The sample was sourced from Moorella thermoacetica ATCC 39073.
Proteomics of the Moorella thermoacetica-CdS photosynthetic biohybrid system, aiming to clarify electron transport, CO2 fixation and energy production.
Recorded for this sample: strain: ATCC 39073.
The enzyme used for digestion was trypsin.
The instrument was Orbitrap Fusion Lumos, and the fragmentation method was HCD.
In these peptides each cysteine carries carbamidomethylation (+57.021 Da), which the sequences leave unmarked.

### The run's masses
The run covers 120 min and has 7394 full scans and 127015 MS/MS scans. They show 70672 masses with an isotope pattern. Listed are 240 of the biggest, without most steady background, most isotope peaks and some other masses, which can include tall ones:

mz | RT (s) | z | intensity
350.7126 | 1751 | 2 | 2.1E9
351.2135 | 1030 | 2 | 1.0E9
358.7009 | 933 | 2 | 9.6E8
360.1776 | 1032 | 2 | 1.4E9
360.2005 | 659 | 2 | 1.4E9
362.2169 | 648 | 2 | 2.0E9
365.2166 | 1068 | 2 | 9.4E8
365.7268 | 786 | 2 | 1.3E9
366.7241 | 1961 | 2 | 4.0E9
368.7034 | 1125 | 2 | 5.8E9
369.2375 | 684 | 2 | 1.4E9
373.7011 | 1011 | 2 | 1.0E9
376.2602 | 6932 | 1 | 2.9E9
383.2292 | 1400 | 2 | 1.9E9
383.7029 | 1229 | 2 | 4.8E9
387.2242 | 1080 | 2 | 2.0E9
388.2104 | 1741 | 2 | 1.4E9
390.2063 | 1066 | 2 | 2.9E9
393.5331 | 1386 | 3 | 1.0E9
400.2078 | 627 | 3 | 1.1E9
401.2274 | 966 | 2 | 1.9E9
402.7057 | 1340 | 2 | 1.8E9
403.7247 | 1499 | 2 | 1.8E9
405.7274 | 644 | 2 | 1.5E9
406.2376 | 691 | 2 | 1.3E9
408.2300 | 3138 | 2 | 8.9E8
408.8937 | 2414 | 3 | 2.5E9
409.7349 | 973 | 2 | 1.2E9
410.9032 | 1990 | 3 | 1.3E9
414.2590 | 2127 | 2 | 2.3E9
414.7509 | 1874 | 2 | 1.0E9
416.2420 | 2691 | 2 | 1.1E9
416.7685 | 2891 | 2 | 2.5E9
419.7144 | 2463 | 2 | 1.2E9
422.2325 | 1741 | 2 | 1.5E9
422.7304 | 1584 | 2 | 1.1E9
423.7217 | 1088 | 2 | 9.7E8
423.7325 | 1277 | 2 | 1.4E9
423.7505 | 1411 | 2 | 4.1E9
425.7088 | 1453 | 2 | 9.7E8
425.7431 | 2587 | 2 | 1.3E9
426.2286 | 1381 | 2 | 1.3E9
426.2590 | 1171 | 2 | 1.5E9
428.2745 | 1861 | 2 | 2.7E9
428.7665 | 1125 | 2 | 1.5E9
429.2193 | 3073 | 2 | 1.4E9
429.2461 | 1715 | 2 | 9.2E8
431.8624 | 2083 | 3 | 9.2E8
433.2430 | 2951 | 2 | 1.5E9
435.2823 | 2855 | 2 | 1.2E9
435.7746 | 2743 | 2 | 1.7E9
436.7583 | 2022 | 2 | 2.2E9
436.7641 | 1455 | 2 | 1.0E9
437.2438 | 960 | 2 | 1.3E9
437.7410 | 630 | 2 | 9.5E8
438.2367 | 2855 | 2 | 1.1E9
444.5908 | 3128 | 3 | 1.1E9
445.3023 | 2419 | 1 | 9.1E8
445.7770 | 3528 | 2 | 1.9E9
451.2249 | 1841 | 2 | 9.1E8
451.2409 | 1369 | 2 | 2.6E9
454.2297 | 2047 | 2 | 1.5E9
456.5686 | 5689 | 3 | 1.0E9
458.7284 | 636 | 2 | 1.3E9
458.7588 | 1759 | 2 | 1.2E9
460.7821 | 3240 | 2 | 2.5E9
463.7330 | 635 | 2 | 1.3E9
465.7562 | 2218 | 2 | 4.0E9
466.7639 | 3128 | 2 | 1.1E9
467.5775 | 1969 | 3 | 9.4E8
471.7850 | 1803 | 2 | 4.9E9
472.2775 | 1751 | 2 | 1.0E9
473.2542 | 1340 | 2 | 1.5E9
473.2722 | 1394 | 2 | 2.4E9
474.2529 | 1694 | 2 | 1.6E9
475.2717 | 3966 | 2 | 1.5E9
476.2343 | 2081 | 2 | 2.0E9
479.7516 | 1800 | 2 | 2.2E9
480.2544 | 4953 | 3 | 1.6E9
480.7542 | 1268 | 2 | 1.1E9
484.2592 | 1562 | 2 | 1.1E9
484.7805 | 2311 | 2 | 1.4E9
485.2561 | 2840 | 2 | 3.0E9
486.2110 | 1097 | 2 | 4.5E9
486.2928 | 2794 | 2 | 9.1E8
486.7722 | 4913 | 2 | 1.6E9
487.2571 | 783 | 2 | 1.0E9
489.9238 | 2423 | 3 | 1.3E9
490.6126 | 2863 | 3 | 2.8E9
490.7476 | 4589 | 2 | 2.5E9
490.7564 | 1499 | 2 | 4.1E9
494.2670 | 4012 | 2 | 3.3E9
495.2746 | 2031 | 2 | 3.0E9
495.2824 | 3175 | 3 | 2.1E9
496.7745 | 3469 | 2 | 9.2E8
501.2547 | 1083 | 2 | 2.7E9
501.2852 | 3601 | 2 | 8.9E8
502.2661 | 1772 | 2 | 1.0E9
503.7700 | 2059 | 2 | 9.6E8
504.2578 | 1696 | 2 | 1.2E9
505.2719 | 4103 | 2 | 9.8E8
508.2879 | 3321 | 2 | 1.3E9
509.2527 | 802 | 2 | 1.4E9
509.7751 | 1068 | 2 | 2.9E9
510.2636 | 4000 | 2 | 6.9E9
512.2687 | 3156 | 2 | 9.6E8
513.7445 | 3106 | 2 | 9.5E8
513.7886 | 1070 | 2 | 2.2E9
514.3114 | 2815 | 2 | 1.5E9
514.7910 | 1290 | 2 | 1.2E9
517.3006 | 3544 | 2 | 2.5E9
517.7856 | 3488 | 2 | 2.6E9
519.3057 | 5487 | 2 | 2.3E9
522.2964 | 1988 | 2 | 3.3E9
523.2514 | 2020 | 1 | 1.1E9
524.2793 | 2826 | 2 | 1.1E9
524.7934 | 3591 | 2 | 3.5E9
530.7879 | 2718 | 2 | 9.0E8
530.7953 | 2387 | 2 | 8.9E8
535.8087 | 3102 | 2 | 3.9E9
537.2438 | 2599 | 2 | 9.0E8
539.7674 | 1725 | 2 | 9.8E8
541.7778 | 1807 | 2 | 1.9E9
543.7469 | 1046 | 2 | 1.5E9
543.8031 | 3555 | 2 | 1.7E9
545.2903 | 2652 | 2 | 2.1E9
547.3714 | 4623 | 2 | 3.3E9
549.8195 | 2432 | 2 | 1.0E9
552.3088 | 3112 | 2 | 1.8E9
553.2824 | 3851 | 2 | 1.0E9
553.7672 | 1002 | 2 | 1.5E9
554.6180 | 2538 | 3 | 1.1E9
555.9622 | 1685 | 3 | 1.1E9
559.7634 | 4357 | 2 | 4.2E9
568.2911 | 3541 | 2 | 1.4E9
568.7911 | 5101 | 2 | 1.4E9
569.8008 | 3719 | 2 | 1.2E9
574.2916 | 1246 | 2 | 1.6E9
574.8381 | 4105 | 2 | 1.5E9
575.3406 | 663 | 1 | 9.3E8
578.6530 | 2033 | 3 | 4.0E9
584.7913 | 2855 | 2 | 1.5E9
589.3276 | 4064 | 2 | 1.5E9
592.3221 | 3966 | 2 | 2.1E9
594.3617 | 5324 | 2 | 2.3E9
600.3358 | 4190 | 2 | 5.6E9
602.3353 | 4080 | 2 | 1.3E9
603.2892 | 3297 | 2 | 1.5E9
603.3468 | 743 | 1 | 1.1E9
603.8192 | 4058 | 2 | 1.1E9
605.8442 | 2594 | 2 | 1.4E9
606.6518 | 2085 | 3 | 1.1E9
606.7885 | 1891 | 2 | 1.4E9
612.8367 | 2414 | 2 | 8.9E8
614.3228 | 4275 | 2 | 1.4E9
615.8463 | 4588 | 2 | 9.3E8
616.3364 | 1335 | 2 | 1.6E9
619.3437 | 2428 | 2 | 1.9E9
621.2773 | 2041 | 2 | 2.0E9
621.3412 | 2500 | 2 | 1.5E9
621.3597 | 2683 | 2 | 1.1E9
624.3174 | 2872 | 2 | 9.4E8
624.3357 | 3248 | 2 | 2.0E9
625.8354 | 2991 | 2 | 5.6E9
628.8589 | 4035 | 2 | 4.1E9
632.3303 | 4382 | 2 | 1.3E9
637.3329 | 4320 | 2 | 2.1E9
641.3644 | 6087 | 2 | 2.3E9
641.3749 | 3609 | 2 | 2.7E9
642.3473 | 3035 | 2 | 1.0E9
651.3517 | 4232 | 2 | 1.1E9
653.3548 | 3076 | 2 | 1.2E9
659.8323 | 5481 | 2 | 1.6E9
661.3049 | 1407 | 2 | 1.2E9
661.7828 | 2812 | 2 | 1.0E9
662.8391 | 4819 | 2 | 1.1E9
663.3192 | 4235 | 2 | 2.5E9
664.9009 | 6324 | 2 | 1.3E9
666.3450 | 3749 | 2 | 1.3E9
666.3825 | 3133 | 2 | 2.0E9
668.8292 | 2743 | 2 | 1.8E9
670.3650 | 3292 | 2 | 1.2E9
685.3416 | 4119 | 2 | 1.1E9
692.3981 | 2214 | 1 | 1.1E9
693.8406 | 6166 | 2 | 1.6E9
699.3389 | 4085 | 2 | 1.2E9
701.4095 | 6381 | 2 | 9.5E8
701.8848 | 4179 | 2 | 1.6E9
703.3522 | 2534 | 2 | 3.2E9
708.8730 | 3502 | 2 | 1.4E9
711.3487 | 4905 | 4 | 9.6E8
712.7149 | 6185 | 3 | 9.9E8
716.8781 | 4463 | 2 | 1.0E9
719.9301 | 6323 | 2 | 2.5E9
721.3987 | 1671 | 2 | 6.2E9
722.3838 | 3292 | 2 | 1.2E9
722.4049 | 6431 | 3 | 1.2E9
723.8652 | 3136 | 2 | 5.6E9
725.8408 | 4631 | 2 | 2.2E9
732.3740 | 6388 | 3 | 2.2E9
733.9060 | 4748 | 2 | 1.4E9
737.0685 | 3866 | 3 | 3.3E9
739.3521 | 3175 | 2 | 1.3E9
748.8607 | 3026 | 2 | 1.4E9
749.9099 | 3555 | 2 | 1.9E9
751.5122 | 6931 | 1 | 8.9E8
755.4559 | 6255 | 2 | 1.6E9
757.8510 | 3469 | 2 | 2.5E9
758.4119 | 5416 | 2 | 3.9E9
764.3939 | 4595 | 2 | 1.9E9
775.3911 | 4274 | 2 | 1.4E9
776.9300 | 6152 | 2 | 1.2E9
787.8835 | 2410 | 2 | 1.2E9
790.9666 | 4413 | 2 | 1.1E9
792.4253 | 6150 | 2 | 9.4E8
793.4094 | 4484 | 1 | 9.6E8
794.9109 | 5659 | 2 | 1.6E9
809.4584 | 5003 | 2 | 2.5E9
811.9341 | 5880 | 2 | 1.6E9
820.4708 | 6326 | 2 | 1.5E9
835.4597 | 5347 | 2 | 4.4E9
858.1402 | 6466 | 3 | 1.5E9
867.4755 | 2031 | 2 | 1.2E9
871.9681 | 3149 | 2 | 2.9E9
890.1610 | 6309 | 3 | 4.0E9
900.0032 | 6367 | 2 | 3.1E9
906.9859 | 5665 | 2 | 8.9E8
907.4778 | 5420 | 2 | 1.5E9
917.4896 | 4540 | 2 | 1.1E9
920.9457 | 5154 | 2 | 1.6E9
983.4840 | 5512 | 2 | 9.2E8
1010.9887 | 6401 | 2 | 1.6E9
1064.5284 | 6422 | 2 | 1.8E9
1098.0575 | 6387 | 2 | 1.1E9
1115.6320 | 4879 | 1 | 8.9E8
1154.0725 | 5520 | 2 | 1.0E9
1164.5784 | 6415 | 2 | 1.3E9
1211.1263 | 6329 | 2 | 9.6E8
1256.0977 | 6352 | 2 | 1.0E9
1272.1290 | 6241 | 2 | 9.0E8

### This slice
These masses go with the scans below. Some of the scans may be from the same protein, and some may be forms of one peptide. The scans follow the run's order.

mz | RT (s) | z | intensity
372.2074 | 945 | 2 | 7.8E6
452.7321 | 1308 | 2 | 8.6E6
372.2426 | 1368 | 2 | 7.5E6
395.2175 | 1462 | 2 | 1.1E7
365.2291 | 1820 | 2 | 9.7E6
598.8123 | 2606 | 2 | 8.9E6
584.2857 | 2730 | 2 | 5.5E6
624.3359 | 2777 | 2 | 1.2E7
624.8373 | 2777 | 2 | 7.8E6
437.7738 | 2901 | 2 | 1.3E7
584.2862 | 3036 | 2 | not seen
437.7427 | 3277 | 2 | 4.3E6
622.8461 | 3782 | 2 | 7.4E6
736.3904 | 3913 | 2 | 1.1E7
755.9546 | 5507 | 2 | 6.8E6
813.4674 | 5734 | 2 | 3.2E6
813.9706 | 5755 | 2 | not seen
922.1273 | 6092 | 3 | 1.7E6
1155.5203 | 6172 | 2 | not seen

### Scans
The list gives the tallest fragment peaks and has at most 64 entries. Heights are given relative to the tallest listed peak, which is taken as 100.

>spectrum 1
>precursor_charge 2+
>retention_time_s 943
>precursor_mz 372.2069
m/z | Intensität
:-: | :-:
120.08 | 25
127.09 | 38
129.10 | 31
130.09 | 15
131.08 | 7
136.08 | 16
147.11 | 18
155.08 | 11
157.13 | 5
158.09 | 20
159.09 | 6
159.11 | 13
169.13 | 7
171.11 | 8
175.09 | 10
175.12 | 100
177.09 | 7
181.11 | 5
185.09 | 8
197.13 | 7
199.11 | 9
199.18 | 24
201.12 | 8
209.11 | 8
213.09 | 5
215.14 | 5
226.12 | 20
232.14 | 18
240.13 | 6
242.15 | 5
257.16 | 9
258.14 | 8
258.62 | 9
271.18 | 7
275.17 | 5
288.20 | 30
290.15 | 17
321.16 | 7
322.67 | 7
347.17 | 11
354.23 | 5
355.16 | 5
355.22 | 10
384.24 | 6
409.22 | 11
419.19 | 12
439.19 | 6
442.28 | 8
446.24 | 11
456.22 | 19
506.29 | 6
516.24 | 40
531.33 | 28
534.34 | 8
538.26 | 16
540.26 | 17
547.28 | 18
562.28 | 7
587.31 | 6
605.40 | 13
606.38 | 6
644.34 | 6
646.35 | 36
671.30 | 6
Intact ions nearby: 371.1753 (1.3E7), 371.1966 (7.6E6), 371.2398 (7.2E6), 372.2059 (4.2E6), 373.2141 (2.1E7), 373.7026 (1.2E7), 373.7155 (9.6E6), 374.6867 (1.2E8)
ID: VPTVDGR (prob. 0.99)
From: C-terminal processing peptidase-3, Serine peptidase, MEROPS family S41A (Moth_0247, Q2RLV7)
Annotated peaks: 158.09 (y1-NH3), 169.13 (a2), 175.12 (y1), 197.13 (b2), 232.14 (y2), 322.67 (y6++), 347.17 (y3), 446.24 (y4), 547.28 (y5), 644.34 (y6)

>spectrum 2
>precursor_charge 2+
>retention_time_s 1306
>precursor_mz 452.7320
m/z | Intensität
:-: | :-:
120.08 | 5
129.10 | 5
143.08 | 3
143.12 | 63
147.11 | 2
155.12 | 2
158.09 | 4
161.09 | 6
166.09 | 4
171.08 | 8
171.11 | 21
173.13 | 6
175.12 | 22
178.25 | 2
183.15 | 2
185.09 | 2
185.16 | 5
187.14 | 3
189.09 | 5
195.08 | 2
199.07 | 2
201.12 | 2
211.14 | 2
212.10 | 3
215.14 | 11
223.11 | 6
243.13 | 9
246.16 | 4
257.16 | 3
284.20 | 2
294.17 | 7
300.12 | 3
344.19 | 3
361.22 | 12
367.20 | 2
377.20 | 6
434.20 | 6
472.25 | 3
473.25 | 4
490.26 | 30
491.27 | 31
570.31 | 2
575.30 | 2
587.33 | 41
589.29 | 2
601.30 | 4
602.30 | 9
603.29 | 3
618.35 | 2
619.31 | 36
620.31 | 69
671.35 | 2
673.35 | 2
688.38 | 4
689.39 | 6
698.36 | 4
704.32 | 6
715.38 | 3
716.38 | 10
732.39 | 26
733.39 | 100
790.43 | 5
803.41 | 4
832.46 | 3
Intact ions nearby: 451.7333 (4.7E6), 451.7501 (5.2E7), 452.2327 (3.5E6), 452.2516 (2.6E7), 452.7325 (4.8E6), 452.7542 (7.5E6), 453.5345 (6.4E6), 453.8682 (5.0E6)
ID: TSEPLMAR (prob. 0.99)
From: C-terminal processing peptidase-3, Serine peptidase, MEROPS family S41A (Moth_0247, Q2RLV7)
Annotated peaks: 158.09 (y1-NH3), 161.09 (a2), 171.08 (b2-H2O), 175.12 (y1), 189.09 (b2), 246.16 (y2), 294.17 (y5++), 300.12 (b3-H2O), 377.20 (y3), 473.25 (y4-NH3), 570.31 (y5-NH3), 587.33 (y5), 698.36 (y6-H2O), 716.38 (y6), 803.41 (y7)
Probably co-isolated: AVIEESVR (2+), giving 171.11 (b2), 284.20 (b3), 361.22 (y3), 490.26 (y4), 619.31 (y5), 732.39 (y6)

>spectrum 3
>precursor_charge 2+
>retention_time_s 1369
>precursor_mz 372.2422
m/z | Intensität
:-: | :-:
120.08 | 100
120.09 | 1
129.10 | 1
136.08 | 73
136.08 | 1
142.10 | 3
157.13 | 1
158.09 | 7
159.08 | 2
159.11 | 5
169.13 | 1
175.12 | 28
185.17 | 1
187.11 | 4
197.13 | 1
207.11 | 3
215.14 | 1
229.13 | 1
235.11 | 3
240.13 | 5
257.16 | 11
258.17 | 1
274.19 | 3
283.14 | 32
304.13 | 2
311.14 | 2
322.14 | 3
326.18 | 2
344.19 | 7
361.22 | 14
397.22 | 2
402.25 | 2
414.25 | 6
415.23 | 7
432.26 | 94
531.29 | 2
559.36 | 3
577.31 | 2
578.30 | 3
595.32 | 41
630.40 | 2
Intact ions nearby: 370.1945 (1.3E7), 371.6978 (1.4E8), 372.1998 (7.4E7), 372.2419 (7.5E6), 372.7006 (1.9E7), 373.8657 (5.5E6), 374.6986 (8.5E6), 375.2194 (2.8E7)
ID: IATLVAR (prob. 0.45) / LATLVAR (prob. 0.45)
The sequence fits with Ile and with Leu.
From: Isoprenyl transferase (Moth_1038, Q2RJN7)
Annotated peaks, assuming the first: 157.13 (a2), 158.09 (y1-NH3), 175.12 (y1), 229.13 (y2-NH3), 559.36 (y5), 630.40 (y6)

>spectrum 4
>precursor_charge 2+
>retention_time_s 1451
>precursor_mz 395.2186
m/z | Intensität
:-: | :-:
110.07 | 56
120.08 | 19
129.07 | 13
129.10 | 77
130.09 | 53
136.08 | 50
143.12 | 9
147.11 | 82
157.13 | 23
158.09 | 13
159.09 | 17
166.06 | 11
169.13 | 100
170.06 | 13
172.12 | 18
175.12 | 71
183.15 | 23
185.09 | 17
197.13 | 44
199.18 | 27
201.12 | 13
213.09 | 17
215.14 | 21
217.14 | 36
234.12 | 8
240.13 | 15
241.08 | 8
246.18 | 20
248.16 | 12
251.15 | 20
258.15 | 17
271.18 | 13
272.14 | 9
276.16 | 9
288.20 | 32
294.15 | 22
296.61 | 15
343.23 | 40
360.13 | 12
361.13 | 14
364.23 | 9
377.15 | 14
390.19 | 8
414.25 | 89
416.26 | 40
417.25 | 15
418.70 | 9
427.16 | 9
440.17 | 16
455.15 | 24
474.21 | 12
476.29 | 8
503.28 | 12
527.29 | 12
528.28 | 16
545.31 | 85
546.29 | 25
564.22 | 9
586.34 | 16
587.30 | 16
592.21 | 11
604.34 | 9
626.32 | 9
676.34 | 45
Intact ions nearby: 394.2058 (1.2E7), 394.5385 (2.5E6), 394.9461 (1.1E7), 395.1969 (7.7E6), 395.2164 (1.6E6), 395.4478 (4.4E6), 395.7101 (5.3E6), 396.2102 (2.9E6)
ID: LMEGAIR (prob. 0.90)
From: C-terminal processing peptidase-3, Serine peptidase, MEROPS family S41A (Moth_0247, Q2RLV7)
Annotated peaks: 158.09 (y1-NH3), 175.12 (y1), 217.14 (a2), 271.18 (y2-NH3), 288.20 (y2), 416.26 (y4), 527.29 (y5-H2O), 528.28 (y5-NH3), 545.31 (y5), 676.34 (y6)

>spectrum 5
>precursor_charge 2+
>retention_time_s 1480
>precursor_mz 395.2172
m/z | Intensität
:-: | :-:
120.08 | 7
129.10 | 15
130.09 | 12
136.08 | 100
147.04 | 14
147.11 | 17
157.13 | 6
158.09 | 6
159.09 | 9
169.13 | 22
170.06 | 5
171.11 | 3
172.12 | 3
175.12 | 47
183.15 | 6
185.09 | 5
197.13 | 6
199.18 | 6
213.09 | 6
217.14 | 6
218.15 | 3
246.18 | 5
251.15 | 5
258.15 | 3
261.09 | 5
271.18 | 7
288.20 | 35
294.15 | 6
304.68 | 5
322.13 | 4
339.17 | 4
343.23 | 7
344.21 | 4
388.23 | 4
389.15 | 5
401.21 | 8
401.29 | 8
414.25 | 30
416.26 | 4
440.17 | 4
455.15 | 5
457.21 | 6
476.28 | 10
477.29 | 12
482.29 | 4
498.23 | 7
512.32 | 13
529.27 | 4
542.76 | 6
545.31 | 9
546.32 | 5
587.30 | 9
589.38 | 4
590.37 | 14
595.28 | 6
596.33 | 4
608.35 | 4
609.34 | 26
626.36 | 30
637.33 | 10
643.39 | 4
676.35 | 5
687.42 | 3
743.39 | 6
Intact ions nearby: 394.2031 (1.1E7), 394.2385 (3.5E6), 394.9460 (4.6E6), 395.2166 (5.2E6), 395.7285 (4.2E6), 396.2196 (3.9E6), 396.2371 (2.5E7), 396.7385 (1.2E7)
The same precursor as scan 4 and at about the same time. Shared peaks include that scan's y1, y2, y4, y5 and y6.
ID: LMEGAIR (prob. 0.90)
From: C-terminal processing peptidase-3, Serine peptidase, MEROPS family S41A (Moth_0247, Q2RLV7)
Annotated peaks: 158.09 (y1-NH3), 175.12 (y1), 217.14 (a2), 271.18 (y2-NH3), 288.20 (y2), 416.26 (y4), 545.31 (y5), 676.35 (y6)

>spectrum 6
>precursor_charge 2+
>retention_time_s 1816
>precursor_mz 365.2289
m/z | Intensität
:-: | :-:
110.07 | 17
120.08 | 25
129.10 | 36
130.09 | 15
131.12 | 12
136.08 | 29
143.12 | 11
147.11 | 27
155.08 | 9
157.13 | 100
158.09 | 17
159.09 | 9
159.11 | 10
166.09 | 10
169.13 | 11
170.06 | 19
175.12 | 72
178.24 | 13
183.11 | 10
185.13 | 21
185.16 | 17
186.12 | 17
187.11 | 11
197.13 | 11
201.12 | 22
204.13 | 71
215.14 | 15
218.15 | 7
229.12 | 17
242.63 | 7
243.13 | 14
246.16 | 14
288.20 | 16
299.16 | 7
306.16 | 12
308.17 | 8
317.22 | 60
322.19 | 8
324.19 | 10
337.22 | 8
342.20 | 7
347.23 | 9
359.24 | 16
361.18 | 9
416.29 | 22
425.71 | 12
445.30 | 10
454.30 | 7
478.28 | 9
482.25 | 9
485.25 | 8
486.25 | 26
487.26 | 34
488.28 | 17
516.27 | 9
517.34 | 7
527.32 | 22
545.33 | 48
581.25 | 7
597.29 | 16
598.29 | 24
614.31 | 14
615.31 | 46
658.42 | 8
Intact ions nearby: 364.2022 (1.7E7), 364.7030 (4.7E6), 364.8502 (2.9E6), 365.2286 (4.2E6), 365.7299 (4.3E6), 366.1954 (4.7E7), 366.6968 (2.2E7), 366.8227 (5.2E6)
ID: ALEVLGK (prob. 0.99)
From: C-terminal processing peptidase-3, Serine peptidase, MEROPS family S41A (Moth_0247, Q2RLV7)
Annotated peaks: 129.10 (y1-H2O), 130.09 (y1-NH3), 147.11 (y1), 157.13 (a2), 185.13 (b2), 186.12 (y2-H2O), 187.11 (y2-NH3), 204.13 (y2), 317.22 (y3), 324.19 (LEV-H2O internal), 342.20 (LEV internal), 416.29 (y4), 527.32 (y5-H2O), 545.33 (y5), 658.42 (y6)

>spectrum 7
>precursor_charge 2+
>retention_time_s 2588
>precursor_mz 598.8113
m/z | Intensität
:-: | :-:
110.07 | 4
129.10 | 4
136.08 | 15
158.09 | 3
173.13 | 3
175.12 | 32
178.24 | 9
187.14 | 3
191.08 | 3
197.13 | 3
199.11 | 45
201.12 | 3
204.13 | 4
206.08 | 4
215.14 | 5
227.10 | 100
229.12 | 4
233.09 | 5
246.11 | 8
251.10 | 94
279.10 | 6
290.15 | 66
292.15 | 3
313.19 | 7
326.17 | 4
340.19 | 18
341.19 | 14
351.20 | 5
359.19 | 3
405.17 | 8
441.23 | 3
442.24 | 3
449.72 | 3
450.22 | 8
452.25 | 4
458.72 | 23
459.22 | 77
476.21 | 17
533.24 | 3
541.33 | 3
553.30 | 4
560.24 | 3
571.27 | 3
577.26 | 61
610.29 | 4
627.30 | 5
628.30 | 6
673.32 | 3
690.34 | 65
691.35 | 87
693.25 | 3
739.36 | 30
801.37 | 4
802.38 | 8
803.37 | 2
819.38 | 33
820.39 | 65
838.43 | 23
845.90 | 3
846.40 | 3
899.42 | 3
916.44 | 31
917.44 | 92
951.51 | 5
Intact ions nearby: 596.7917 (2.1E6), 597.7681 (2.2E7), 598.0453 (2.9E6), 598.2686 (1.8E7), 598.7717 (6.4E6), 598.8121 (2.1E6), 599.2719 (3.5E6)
ID: SGTLVGETTFGK (prob. 0.90)
From: C-terminal processing peptidase-3, Serine peptidase, MEROPS family S41A (Moth_0247, Q2RLV7)
Annotated peaks: 129.10 (y1-H2O), 204.13 (y2), 246.11 (b3), 341.19 (b4-H2O), 351.20 (y3), 359.19 (b4), 452.25 (y4), 553.30 (y5), 739.36 (y7), 838.43 (y8), 951.51 (y9)
Probably co-isolated: DYPEITADDR (2+), giving 175.12 (y1), 279.10 (b2), 290.15 (y2), 405.17 (y3), 476.21 (y4), 577.26 (y5), 690.34 (y6), 819.38 (y7), 916.44 (y8)

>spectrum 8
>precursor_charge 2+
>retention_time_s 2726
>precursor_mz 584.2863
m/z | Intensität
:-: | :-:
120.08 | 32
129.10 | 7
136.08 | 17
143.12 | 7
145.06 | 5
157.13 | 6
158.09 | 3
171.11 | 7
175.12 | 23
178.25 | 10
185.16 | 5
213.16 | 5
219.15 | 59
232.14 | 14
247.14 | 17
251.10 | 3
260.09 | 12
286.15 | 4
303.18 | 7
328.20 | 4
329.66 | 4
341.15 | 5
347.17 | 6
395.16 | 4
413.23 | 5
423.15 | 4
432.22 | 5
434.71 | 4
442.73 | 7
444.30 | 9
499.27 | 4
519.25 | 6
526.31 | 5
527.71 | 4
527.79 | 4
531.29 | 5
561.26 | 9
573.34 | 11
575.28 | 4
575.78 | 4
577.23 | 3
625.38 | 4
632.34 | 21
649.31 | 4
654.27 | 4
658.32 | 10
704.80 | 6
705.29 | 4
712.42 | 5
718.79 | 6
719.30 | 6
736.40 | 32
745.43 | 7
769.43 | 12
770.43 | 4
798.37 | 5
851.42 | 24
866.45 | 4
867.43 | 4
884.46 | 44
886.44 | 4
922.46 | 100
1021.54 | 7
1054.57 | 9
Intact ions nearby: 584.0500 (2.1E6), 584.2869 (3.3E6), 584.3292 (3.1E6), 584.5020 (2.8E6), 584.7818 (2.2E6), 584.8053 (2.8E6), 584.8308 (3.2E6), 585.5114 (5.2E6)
ID: SGDYITAIDGR (prob. 0.99)
From: C-terminal processing peptidase-3, Serine peptidase, MEROPS family S41A (Moth_0247, Q2RLV7)
Annotated peaks: 136.08 (immonium Y), 145.06 (b2), 158.09 (y1-NH3), 175.12 (y1), 232.14 (y2), 260.09 (b3), 347.17 (y3), 395.16 (a4), 423.15 (b4), 531.29 (y5), 575.28 (parent-H2O++), 575.78 (parent-NH3++), 632.34 (y6), 745.43 (y7)

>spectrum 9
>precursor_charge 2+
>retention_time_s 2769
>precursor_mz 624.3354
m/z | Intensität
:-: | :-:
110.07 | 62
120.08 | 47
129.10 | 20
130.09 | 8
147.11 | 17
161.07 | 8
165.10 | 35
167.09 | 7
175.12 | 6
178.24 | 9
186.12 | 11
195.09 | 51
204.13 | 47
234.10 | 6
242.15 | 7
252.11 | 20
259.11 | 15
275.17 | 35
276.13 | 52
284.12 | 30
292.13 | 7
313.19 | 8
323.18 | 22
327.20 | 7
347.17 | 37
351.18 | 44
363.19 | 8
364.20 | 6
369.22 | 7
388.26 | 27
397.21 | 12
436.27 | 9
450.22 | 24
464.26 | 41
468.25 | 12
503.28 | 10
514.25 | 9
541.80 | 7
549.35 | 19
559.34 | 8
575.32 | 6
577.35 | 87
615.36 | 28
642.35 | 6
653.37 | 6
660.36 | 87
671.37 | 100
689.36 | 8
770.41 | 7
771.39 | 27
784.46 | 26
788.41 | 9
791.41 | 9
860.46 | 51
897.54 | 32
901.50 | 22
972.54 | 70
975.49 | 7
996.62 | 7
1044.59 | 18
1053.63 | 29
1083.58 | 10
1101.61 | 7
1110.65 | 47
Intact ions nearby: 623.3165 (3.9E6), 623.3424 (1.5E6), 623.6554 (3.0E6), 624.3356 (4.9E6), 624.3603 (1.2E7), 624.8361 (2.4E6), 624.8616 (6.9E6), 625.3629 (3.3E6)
ID: FQALQPISTDK (prob. 0.99)
From: C-terminal processing peptidase-3, Serine peptidase, MEROPS family S41A (Moth_0247, Q2RLV7)
Annotated peaks: 120.08 (immonium F), 129.10 (y1-H2O), 130.09 (y1-NH3), 147.11 (y1), 259.11 (b2-NH3), 276.13 (b2), 313.19 (QAL internal), 347.17 (b3), 363.19 (y3), 450.22 (y4), 514.25 (PISTD internal), 541.80 (y10-H2O++), 642.35 (y6-H2O), 660.36 (y6), 770.41 (y7-H2O), 771.39 (y7-NH3), 788.41 (y7), 901.50 (y8), 972.54 (y9), 1083.58 (y10-NH3)
Probably co-isolated: HGGVLLPADLAGK (2+), giving 195.09 (b2), 204.13 (y2), 252.11 (b3), 275.17 (y3), 351.18 (b4), 388.26 (y4), 464.26 (b5), 503.28 (y5), 577.35 (b6), 671.37 (y7), 784.46 (y8), 860.46 (b9), 897.54 (y9), 1044.59 (b11), 1053.63 (y11), 1101.61 (b12), 1110.65 (y12)

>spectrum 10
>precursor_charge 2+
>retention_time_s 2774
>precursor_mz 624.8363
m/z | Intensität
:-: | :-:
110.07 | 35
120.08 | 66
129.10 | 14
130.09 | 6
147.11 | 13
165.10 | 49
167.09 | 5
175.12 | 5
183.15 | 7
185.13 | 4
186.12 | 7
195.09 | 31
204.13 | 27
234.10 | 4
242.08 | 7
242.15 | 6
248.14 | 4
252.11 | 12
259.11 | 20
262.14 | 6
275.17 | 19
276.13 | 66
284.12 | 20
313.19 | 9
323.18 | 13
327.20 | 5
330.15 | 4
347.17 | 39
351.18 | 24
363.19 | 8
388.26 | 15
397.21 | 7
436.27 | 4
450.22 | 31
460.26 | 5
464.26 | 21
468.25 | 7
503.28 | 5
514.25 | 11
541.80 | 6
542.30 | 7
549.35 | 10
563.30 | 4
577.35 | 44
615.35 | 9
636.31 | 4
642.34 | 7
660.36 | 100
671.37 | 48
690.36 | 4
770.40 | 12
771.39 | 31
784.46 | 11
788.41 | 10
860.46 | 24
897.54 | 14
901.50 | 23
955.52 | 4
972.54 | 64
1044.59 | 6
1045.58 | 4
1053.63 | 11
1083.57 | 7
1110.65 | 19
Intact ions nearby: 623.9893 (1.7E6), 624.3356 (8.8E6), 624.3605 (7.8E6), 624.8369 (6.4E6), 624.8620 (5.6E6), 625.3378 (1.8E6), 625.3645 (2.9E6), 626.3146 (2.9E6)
ID: FQALQPISTDK via the M+1 peak (prob. 0.99)
From: C-terminal processing peptidase-3, Serine peptidase, MEROPS family S41A (Moth_0247, Q2RLV7)
Annotated peaks: 120.08 (immonium F), 129.10 (y1-H2O), 130.09 (y1-NH3), 147.11 (y1), 185.13 (AL internal), 242.15 (LQ internal), 248.14 (a2), 259.11 (b2-NH3), 262.14 (y2), 276.13 (b2), 313.19 (QAL internal), 330.15 (b3-NH3), 347.17 (b3), 363.19 (y3), 450.22 (y4), 460.26 (b4), 514.25 (PISTD internal), 541.80 (y10-H2O++), 542.30 (y10-H2O++ isotope), 563.30 (y5), 642.34 (y6-H2O), 660.36 (y6), 770.40 (y7-H2O), 771.39 (y7-NH3), 788.41 (y7), 901.50 (y8), 972.54 (y9), 1083.57 (y10-NH3)

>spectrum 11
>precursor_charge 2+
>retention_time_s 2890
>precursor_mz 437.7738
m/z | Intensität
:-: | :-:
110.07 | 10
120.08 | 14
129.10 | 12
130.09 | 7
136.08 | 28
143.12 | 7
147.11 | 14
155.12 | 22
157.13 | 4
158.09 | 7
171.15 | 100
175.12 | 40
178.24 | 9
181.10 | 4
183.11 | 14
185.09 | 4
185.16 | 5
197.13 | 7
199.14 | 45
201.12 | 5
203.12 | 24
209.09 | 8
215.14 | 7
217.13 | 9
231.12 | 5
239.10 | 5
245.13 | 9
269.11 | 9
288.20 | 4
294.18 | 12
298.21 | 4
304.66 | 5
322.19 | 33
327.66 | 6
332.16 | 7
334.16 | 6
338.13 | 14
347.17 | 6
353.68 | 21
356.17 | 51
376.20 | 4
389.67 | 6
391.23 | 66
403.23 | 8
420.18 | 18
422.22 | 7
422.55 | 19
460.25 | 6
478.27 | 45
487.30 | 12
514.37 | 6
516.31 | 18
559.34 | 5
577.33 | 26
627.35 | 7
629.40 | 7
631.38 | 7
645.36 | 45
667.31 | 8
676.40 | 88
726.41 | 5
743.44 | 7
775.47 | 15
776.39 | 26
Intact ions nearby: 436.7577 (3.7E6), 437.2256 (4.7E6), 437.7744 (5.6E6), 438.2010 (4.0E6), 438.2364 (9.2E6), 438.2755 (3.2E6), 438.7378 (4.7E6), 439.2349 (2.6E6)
ID: VVVVSPFK (prob. 0.99)
From: C-terminal processing peptidase-3, Serine peptidase, MEROPS family S41A (Moth_0247, Q2RLV7)
Annotated peaks: 120.08 (immonium F), 129.10 (y1-H2O), 130.09 (y1-NH3), 147.11 (y1), 171.15 (a2), 185.09 (SP internal), 199.14 (b2), 217.13 (PF-CO internal), 245.13 (PF internal), 294.18 (y2), 298.21 (b3), 332.16 (SPF internal), 391.23 (y3), 478.27 (y4), 577.33 (y5), 676.40 (y6), 775.47 (y7)
Probably co-isolated: VMELLDR (2+), giving 175.12 (y1), 231.12 (b2), 403.23 (y3), 516.31 (y4), 645.36 (y5), 776.39 (y6)

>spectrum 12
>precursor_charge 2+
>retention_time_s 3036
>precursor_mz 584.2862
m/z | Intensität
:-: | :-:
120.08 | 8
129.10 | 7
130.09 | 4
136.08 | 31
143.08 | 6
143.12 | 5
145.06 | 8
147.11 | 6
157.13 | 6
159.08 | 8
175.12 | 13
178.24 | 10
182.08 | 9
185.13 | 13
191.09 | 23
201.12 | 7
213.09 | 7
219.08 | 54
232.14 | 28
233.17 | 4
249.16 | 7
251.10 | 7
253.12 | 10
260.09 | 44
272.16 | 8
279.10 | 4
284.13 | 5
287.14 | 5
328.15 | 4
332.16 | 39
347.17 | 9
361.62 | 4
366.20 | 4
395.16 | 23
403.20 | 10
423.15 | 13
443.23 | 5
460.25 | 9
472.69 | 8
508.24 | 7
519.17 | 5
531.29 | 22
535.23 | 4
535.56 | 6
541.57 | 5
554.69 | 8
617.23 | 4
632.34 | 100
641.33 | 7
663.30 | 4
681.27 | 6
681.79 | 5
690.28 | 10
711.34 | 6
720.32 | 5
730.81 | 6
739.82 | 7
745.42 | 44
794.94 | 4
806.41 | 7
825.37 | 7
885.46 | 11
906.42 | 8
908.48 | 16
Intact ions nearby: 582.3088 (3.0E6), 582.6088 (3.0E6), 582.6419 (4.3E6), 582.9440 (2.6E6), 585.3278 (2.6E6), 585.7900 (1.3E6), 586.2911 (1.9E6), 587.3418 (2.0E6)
The same precursor as scan 8, but 5 min later. Recurring here: that scan's b3, b4, y1, y2, y3, y5, y6 and y7.
ID: SGDYITAIDGR (prob. 0.99)
From: C-terminal processing peptidase-3, Serine peptidase, MEROPS family S41A (Moth_0247, Q2RLV7)
Annotated peaks: 136.08 (immonium Y), 145.06 (b2), 157.13 (AI-CO internal), 175.12 (y1), 185.13 (AI internal), 232.14 (y2), 251.10 (DY-CO internal), 260.09 (b3), 279.10 (DY internal), 347.17 (y3), 395.16 (a4), 423.15 (b4), 460.25 (y4), 531.29 (y5), 632.34 (y6), 745.42 (y7), 908.48 (y8)

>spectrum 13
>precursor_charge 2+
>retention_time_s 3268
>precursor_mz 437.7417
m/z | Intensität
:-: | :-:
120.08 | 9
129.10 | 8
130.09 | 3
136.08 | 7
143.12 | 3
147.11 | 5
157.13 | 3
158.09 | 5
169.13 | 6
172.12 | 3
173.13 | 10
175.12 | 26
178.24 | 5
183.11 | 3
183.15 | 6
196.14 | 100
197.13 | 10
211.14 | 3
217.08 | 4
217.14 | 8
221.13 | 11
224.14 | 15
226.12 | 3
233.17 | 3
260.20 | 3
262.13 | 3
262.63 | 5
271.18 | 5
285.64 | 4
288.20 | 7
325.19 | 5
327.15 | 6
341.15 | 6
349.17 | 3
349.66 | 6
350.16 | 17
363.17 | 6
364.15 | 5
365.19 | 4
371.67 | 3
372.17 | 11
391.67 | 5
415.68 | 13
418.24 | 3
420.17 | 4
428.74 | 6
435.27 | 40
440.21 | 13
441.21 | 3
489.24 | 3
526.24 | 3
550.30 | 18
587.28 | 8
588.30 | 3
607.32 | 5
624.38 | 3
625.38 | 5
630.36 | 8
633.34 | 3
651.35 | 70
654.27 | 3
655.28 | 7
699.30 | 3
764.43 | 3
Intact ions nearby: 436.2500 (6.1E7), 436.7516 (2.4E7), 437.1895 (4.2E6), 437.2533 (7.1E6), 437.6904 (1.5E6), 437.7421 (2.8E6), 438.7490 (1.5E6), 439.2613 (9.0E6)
ID: MILDNLR (prob. 0.50) / PIDNFIR (prob. 0.10)
The evidence is split between these peptides.
From: Transcriptional regulator, MarR family (Moth_0998, Q2RJS6), if the peptide is right
Annotated peaks, assuming the first: 158.09 (y1-NH3), 175.12 (y1), 217.14 (a2), 271.18 (y2-NH3), 288.20 (y2), 428.74 (parent-H2O++), 587.28 (b5), 630.36 (y5)

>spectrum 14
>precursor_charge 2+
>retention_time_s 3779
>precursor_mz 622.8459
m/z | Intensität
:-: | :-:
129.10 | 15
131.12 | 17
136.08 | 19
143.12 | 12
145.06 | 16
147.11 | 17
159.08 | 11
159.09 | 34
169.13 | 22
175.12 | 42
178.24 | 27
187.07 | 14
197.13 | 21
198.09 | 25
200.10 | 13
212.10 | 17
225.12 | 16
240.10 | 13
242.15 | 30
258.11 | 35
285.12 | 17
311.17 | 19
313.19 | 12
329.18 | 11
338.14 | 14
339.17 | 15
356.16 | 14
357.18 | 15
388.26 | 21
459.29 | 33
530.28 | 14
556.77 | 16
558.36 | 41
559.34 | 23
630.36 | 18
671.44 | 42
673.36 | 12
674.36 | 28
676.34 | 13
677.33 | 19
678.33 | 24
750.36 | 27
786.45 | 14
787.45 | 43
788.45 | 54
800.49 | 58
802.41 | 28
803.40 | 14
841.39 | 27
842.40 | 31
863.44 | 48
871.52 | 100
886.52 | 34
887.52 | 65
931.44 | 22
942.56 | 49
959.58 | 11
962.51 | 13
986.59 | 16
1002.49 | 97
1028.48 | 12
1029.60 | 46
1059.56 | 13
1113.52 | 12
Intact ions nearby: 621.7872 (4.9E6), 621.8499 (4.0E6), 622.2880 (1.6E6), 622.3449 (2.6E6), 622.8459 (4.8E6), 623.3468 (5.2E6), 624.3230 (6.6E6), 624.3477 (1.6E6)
ID: GSASAAEIVAGAIK (prob. 0.99)
From: C-terminal processing peptidase-3, Serine peptidase, MEROPS family S41A (Moth_0247, Q2RLV7)
Annotated peaks: 129.10 (y1-H2O), 145.06 (b2), 147.11 (y1), 198.09 (b3-H2O), 200.10 (AGA internal), 285.12 (b4-H2O), 356.16 (b5-H2O), 388.26 (y4), 459.29 (y5), 558.36 (y6), 671.44 (y7), 800.49 (y8), 871.52 (y9), 942.56 (y10), 1029.60 (y11)
Probably co-isolated: IQAEGDEAVGVR (2+), giving 175.12 (y1), 242.15 (b2), 313.19 (b3), 630.36 (y6), 802.41 (y8), 1002.49 (y10)

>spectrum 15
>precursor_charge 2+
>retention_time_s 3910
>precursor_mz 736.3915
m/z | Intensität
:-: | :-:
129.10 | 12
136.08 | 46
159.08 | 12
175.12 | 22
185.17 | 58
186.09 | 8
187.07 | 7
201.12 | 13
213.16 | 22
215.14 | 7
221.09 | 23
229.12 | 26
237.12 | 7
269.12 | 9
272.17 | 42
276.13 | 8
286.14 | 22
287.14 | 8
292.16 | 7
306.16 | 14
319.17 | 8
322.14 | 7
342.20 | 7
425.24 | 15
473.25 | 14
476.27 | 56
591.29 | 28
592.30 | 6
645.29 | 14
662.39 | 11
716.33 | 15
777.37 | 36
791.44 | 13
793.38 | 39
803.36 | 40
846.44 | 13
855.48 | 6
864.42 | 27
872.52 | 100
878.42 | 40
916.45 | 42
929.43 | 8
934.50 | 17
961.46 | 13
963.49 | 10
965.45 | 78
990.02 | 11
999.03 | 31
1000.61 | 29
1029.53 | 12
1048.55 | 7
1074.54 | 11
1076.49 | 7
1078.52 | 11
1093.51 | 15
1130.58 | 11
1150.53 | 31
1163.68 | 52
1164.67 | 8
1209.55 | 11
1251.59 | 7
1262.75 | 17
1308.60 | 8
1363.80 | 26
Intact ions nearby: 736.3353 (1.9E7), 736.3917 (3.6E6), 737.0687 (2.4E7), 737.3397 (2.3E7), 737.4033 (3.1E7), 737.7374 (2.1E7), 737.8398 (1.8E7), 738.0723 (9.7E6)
ID: VELTILSAGDSNPR (prob. 0.99)
From: C-terminal processing peptidase-3, Serine peptidase, MEROPS family S41A (Moth_0247, Q2RLV7)
Annotated peaks: 175.12 (y1), 201.12 (a2), 229.12 (b2), 272.17 (y2), 342.20 (b3), 425.24 (b4-H2O), 473.25 (y4), 645.29 (y6), 716.33 (y7), 803.36 (y8), 916.45 (y9), 1029.53 (y10), 1130.58 (y11)
Probably co-isolated: YGTGQSTWDGIMR (2+), giving 221.09 (b2), 306.16 (y2), 322.14 (b3), 476.27 (y4), 591.29 (y5), 777.37 (y6), 878.42 (y7), 965.45 (y8), 1093.51 (y9), 1150.53 (y10), 1251.59 (y11), 1308.60 (y12)

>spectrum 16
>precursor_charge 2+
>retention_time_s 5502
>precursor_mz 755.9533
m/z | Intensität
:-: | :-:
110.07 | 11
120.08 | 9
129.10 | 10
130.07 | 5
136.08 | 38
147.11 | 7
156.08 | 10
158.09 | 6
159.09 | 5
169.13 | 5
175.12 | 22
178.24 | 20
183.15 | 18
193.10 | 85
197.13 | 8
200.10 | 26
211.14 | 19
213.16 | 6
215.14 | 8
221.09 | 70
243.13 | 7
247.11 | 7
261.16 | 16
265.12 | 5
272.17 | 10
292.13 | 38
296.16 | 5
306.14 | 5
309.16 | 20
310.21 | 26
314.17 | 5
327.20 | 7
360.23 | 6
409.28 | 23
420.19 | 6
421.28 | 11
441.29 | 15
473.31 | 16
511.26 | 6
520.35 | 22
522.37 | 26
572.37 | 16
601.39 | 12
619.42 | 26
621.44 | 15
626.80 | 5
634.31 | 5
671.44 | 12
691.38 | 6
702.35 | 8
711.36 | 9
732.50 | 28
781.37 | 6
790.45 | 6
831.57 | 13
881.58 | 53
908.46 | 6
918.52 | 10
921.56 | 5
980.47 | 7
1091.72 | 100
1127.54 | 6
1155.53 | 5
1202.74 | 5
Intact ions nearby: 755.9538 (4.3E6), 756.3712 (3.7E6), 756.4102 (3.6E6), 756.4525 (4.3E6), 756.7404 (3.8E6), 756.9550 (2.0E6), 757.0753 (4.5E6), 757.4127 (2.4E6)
ID: GYAQPLPLVVLVNK (prob. 0.99)
From: C-terminal processing peptidase-3, Serine peptidase, MEROPS family S41A (Moth_0247, Q2RLV7)
Annotated peaks: 129.10 (y1-H2O), 136.08 (immonium Y), 147.11 (y1), 183.15 (PL-CO internal), 193.10 (a2), 200.10 (AQ internal), 211.14 (PL internal), 213.16 (LV internal), 221.09 (b2), 261.16 (y2), 292.13 (b3), 310.21 (PLV internal), 327.20 (LVN internal), 360.23 (y3), 409.28 (PLVV internal), 420.19 (b4), 421.28 (PLPL internal), 441.29 (y8++), 473.31 (y4), 520.35 (PLPLV internal), 522.37 (PLVVL internal), 572.37 (y5), 619.42 (PLPLVV internal), 621.44 (PLVVLV internal), 671.44 (y6), 881.58 (y8), 1091.72 (y10), 1202.74 (y11-NH3)
Probably co-isolated: ELAAFAQFGSDLDK (2+), giving 243.13 (b2), 314.17 (b3), 634.31 (y6), 781.37 (y7), 980.47 (y9), 1127.54 (y10)

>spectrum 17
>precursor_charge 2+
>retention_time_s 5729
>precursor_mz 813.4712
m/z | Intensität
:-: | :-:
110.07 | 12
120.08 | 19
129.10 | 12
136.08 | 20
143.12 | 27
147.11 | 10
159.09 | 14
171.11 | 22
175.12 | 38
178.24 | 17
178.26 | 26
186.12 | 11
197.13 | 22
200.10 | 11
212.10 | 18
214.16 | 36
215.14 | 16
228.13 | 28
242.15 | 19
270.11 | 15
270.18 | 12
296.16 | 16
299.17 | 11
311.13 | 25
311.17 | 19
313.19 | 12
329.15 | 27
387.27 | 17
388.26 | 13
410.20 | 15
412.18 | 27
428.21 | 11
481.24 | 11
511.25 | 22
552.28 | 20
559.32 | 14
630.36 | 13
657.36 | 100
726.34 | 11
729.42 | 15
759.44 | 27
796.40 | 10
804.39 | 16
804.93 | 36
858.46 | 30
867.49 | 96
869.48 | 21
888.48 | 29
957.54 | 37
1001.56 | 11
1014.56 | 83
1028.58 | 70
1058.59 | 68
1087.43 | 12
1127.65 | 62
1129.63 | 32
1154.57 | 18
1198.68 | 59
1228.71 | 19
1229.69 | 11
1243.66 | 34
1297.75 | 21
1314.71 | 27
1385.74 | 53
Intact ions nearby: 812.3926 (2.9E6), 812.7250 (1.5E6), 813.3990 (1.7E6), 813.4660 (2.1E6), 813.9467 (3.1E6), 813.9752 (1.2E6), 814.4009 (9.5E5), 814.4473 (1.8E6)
ID: GIVQTIFPLPGDAAVK (prob. 0.99)
From: C-terminal processing peptidase-3, Serine peptidase, MEROPS family S41A (Moth_0247, Q2RLV7)
Annotated peaks: 120.08 (immonium F), 129.10 (y1-H2O), 143.12 (a2), 147.11 (y1), 171.11 (b2), 242.15 (AAV internal), 270.11 (PGD internal), 270.18 (b3), 388.26 (y4), 412.18 (PGDAA internal), 511.25 (PGDAAV internal), 657.36 (y7), 759.44 (b7), 867.49 (y9), 1014.56 (y10), 1127.65 (y11)
Probably co-isolated: EAQVAVAVEVAGDVIR (2+), giving 175.12 (y1), 329.15 (b3), 387.27 (y3), 428.21 (b4), 559.32 (y5), 630.36 (y6), 729.42 (y7), 858.46 (y8), 957.54 (y9), 1028.58 (y10), 1198.68 (y12), 1297.75 (y13)

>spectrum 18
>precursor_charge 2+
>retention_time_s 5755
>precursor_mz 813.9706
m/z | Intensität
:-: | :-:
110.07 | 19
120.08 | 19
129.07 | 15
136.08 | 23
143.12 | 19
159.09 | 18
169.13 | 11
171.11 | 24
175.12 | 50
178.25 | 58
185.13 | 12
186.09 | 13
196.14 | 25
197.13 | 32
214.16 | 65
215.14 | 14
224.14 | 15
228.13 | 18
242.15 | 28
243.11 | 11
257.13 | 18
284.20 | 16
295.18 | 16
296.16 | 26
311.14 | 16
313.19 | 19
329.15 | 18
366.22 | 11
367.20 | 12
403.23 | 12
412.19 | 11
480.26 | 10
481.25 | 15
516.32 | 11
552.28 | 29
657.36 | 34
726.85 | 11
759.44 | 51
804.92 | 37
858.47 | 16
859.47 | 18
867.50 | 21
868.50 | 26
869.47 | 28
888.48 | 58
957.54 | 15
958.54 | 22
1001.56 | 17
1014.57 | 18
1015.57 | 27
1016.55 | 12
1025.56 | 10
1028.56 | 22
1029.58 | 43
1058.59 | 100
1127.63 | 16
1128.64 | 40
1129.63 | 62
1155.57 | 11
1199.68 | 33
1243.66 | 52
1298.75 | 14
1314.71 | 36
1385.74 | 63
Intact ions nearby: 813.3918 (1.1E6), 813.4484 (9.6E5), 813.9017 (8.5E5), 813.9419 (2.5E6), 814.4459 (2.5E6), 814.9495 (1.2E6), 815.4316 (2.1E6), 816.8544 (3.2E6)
ID: GIVQTIFPLPGDAAVK via the M+1 peak (prob. 0.45)
From: C-terminal processing peptidase-3, Serine peptidase, MEROPS family S41A (Moth_0247, Q2RLV7), if the peptide is right
Annotated peaks: 120.08 (immonium F), 143.12 (a2), 171.11 (b2), 657.36 (y7), 759.44 (b7), 867.50 (y9), 868.50 (y9 isotope), 1014.57 (y10), 1015.57 (y10 isotope), 1127.63 (y11), 1128.64 (y11 isotope)

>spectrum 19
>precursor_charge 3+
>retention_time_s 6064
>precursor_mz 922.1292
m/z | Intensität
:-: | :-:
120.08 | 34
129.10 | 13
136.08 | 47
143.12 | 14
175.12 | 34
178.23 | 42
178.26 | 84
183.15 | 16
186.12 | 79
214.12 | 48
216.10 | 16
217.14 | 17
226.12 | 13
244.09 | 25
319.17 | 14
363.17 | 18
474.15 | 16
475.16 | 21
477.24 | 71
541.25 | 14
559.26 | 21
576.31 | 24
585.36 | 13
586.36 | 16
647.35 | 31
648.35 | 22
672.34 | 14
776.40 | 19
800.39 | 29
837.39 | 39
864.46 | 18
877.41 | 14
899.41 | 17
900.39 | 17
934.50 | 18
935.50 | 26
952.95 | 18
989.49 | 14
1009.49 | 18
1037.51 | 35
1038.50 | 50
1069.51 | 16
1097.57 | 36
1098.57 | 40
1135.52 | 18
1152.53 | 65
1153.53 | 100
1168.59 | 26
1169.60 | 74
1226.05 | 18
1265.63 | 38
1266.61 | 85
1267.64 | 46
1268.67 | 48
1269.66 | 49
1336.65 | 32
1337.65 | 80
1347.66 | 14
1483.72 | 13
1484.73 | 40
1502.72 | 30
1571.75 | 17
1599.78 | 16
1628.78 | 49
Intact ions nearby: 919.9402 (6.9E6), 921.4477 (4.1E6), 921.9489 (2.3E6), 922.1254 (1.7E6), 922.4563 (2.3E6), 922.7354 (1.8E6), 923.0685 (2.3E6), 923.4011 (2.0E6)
ID: unknown

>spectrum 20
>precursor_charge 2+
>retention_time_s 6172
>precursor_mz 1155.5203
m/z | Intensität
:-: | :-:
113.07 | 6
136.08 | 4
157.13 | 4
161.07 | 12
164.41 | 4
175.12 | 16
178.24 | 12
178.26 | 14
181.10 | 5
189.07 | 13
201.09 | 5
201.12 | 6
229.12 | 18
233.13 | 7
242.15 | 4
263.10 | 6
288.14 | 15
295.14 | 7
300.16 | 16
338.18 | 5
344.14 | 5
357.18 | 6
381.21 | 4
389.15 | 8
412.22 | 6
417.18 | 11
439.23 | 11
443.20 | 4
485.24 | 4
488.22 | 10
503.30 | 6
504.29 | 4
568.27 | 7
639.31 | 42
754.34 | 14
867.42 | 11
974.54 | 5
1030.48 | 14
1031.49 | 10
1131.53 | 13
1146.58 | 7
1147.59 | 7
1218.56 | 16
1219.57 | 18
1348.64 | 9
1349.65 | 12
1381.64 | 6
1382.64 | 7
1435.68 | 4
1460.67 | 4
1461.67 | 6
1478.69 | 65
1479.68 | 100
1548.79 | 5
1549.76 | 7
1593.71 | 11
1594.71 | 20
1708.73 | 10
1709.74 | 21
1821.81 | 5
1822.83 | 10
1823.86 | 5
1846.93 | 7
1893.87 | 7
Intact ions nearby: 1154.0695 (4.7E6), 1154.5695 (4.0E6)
ID: GMVEALDDPYSTYLDAETYR via the M+1 peak (prob. 0.99)
From: C-terminal processing peptidase-3, Serine peptidase, MEROPS family S41A (Moth_0247, Q2RLV7)
Annotated peaks: 136.08 (immonium Y), 161.07 (a2), 175.12 (y1), 189.07 (b2), 201.09 (EA internal), 201.12 (VE-CO internal), 229.12 (VE internal), 288.14 (b3), 300.16 (VEA internal), 338.18 (y2), 344.14 (LDD internal), 417.18 (b4), 439.23 (y3), 488.22 (b5), 568.27 (y4), 639.31 (y5), 754.34 (y6), 867.42 (y7), 1030.48 (y8), 1131.53 (y9), 1218.56 (y10), 1219.57 (y10 isotope), 1381.64 (y11), 1382.64 (y11 isotope), 1460.67 (y12-H2O), 1461.67 (y12-NH3), 1478.69 (y12), 1479.68 (y12 isotope), 1593.71 (y13), 1594.71 (y13 isotope), 1708.73 (y14), 1709.74 (y14 isotope), 1821.81 (y15), 1822.83 (y15 isotope)

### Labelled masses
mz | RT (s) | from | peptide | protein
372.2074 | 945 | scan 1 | VPTVDGR | C-terminal processing peptidase-3, Serine peptidase, MEROPS family S41A (Q2RLV7)
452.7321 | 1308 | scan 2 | TSEPLMAR | C-terminal processing peptidase-3, Serine peptidase, MEROPS family S41A (Q2RLV7)
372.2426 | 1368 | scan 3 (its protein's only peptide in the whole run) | IATLVAR (I or L uncertain) | Isoprenyl transferase (Q2RJN7) (rests on one peptide)
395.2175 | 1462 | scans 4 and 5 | LMEGAIR | C-terminal processing peptidase-3, Serine peptidase, MEROPS family S41A (Q2RLV7)
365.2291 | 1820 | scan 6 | ALEVLGK | C-terminal processing peptidase-3, Serine peptidase, MEROPS family S41A (Q2RLV7)
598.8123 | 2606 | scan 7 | SGTLVGETTFGK | C-terminal processing peptidase-3, Serine peptidase, MEROPS family S41A (Q2RLV7)
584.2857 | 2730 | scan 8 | SGDYITAIDGR | C-terminal processing peptidase-3, Serine peptidase, MEROPS family S41A (Q2RLV7)
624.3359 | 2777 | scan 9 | FQALQPISTDK | C-terminal processing peptidase-3, Serine peptidase, MEROPS family S41A (Q2RLV7)
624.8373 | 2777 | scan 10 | FQALQPISTDK via the M+1 peak | C-terminal processing peptidase-3, Serine peptidase, MEROPS family S41A (Q2RLV7)
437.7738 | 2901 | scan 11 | VVVVSPFK | C-terminal processing peptidase-3, Serine peptidase, MEROPS family S41A (Q2RLV7)
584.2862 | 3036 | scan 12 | SGDYITAIDGR | C-terminal processing peptidase-3, Serine peptidase, MEROPS family S41A (Q2RLV7)
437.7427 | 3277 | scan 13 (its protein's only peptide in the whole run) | MILDNLR (uncertain) | Transcriptional regulator, MarR family (Q2RJS6), if the peptide is right (rests on one peptide)
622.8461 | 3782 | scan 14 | GSASAAEIVAGAIK | C-terminal processing peptidase-3, Serine peptidase, MEROPS family S41A (Q2RLV7)
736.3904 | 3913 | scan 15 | VELTILSAGDSNPR | C-terminal processing peptidase-3, Serine peptidase, MEROPS family S41A (Q2RLV7)
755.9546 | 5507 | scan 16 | GYAQPLPLVVLVNK | C-terminal processing peptidase-3, Serine peptidase, MEROPS family S41A (Q2RLV7)
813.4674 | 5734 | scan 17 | GIVQTIFPLPGDAAVK | C-terminal processing peptidase-3, Serine peptidase, MEROPS family S41A (Q2RLV7)
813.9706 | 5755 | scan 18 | GIVQTIFPLPGDAAVK via the M+1 peak (only a guess) | C-terminal processing peptidase-3, Serine peptidase, MEROPS family S41A (Q2RLV7), if the peptide is right
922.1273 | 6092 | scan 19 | unknown | -
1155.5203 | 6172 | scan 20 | GMVEALDDPYSTYLDAETYR via the M+1 peak | C-terminal processing peptidase-3, Serine peptidase, MEROPS family S41A (Q2RLV7)

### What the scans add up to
- Scans 1, 2, 4, 5, 6, 7, 8, 9, 10, 11, 12, 14, 15, 16, 17 and 20: 13 peptides of C-terminal processing peptidase-3, Serine peptidase, MEROPS family S41A (Moth_0247, Q2RLV7). These scans cover residues 46-83, 109-116, 127-137, 159-172, 183-189, 264-299, 303-330 and 381-387 of its 387 residues. Scan 18 may belong here too.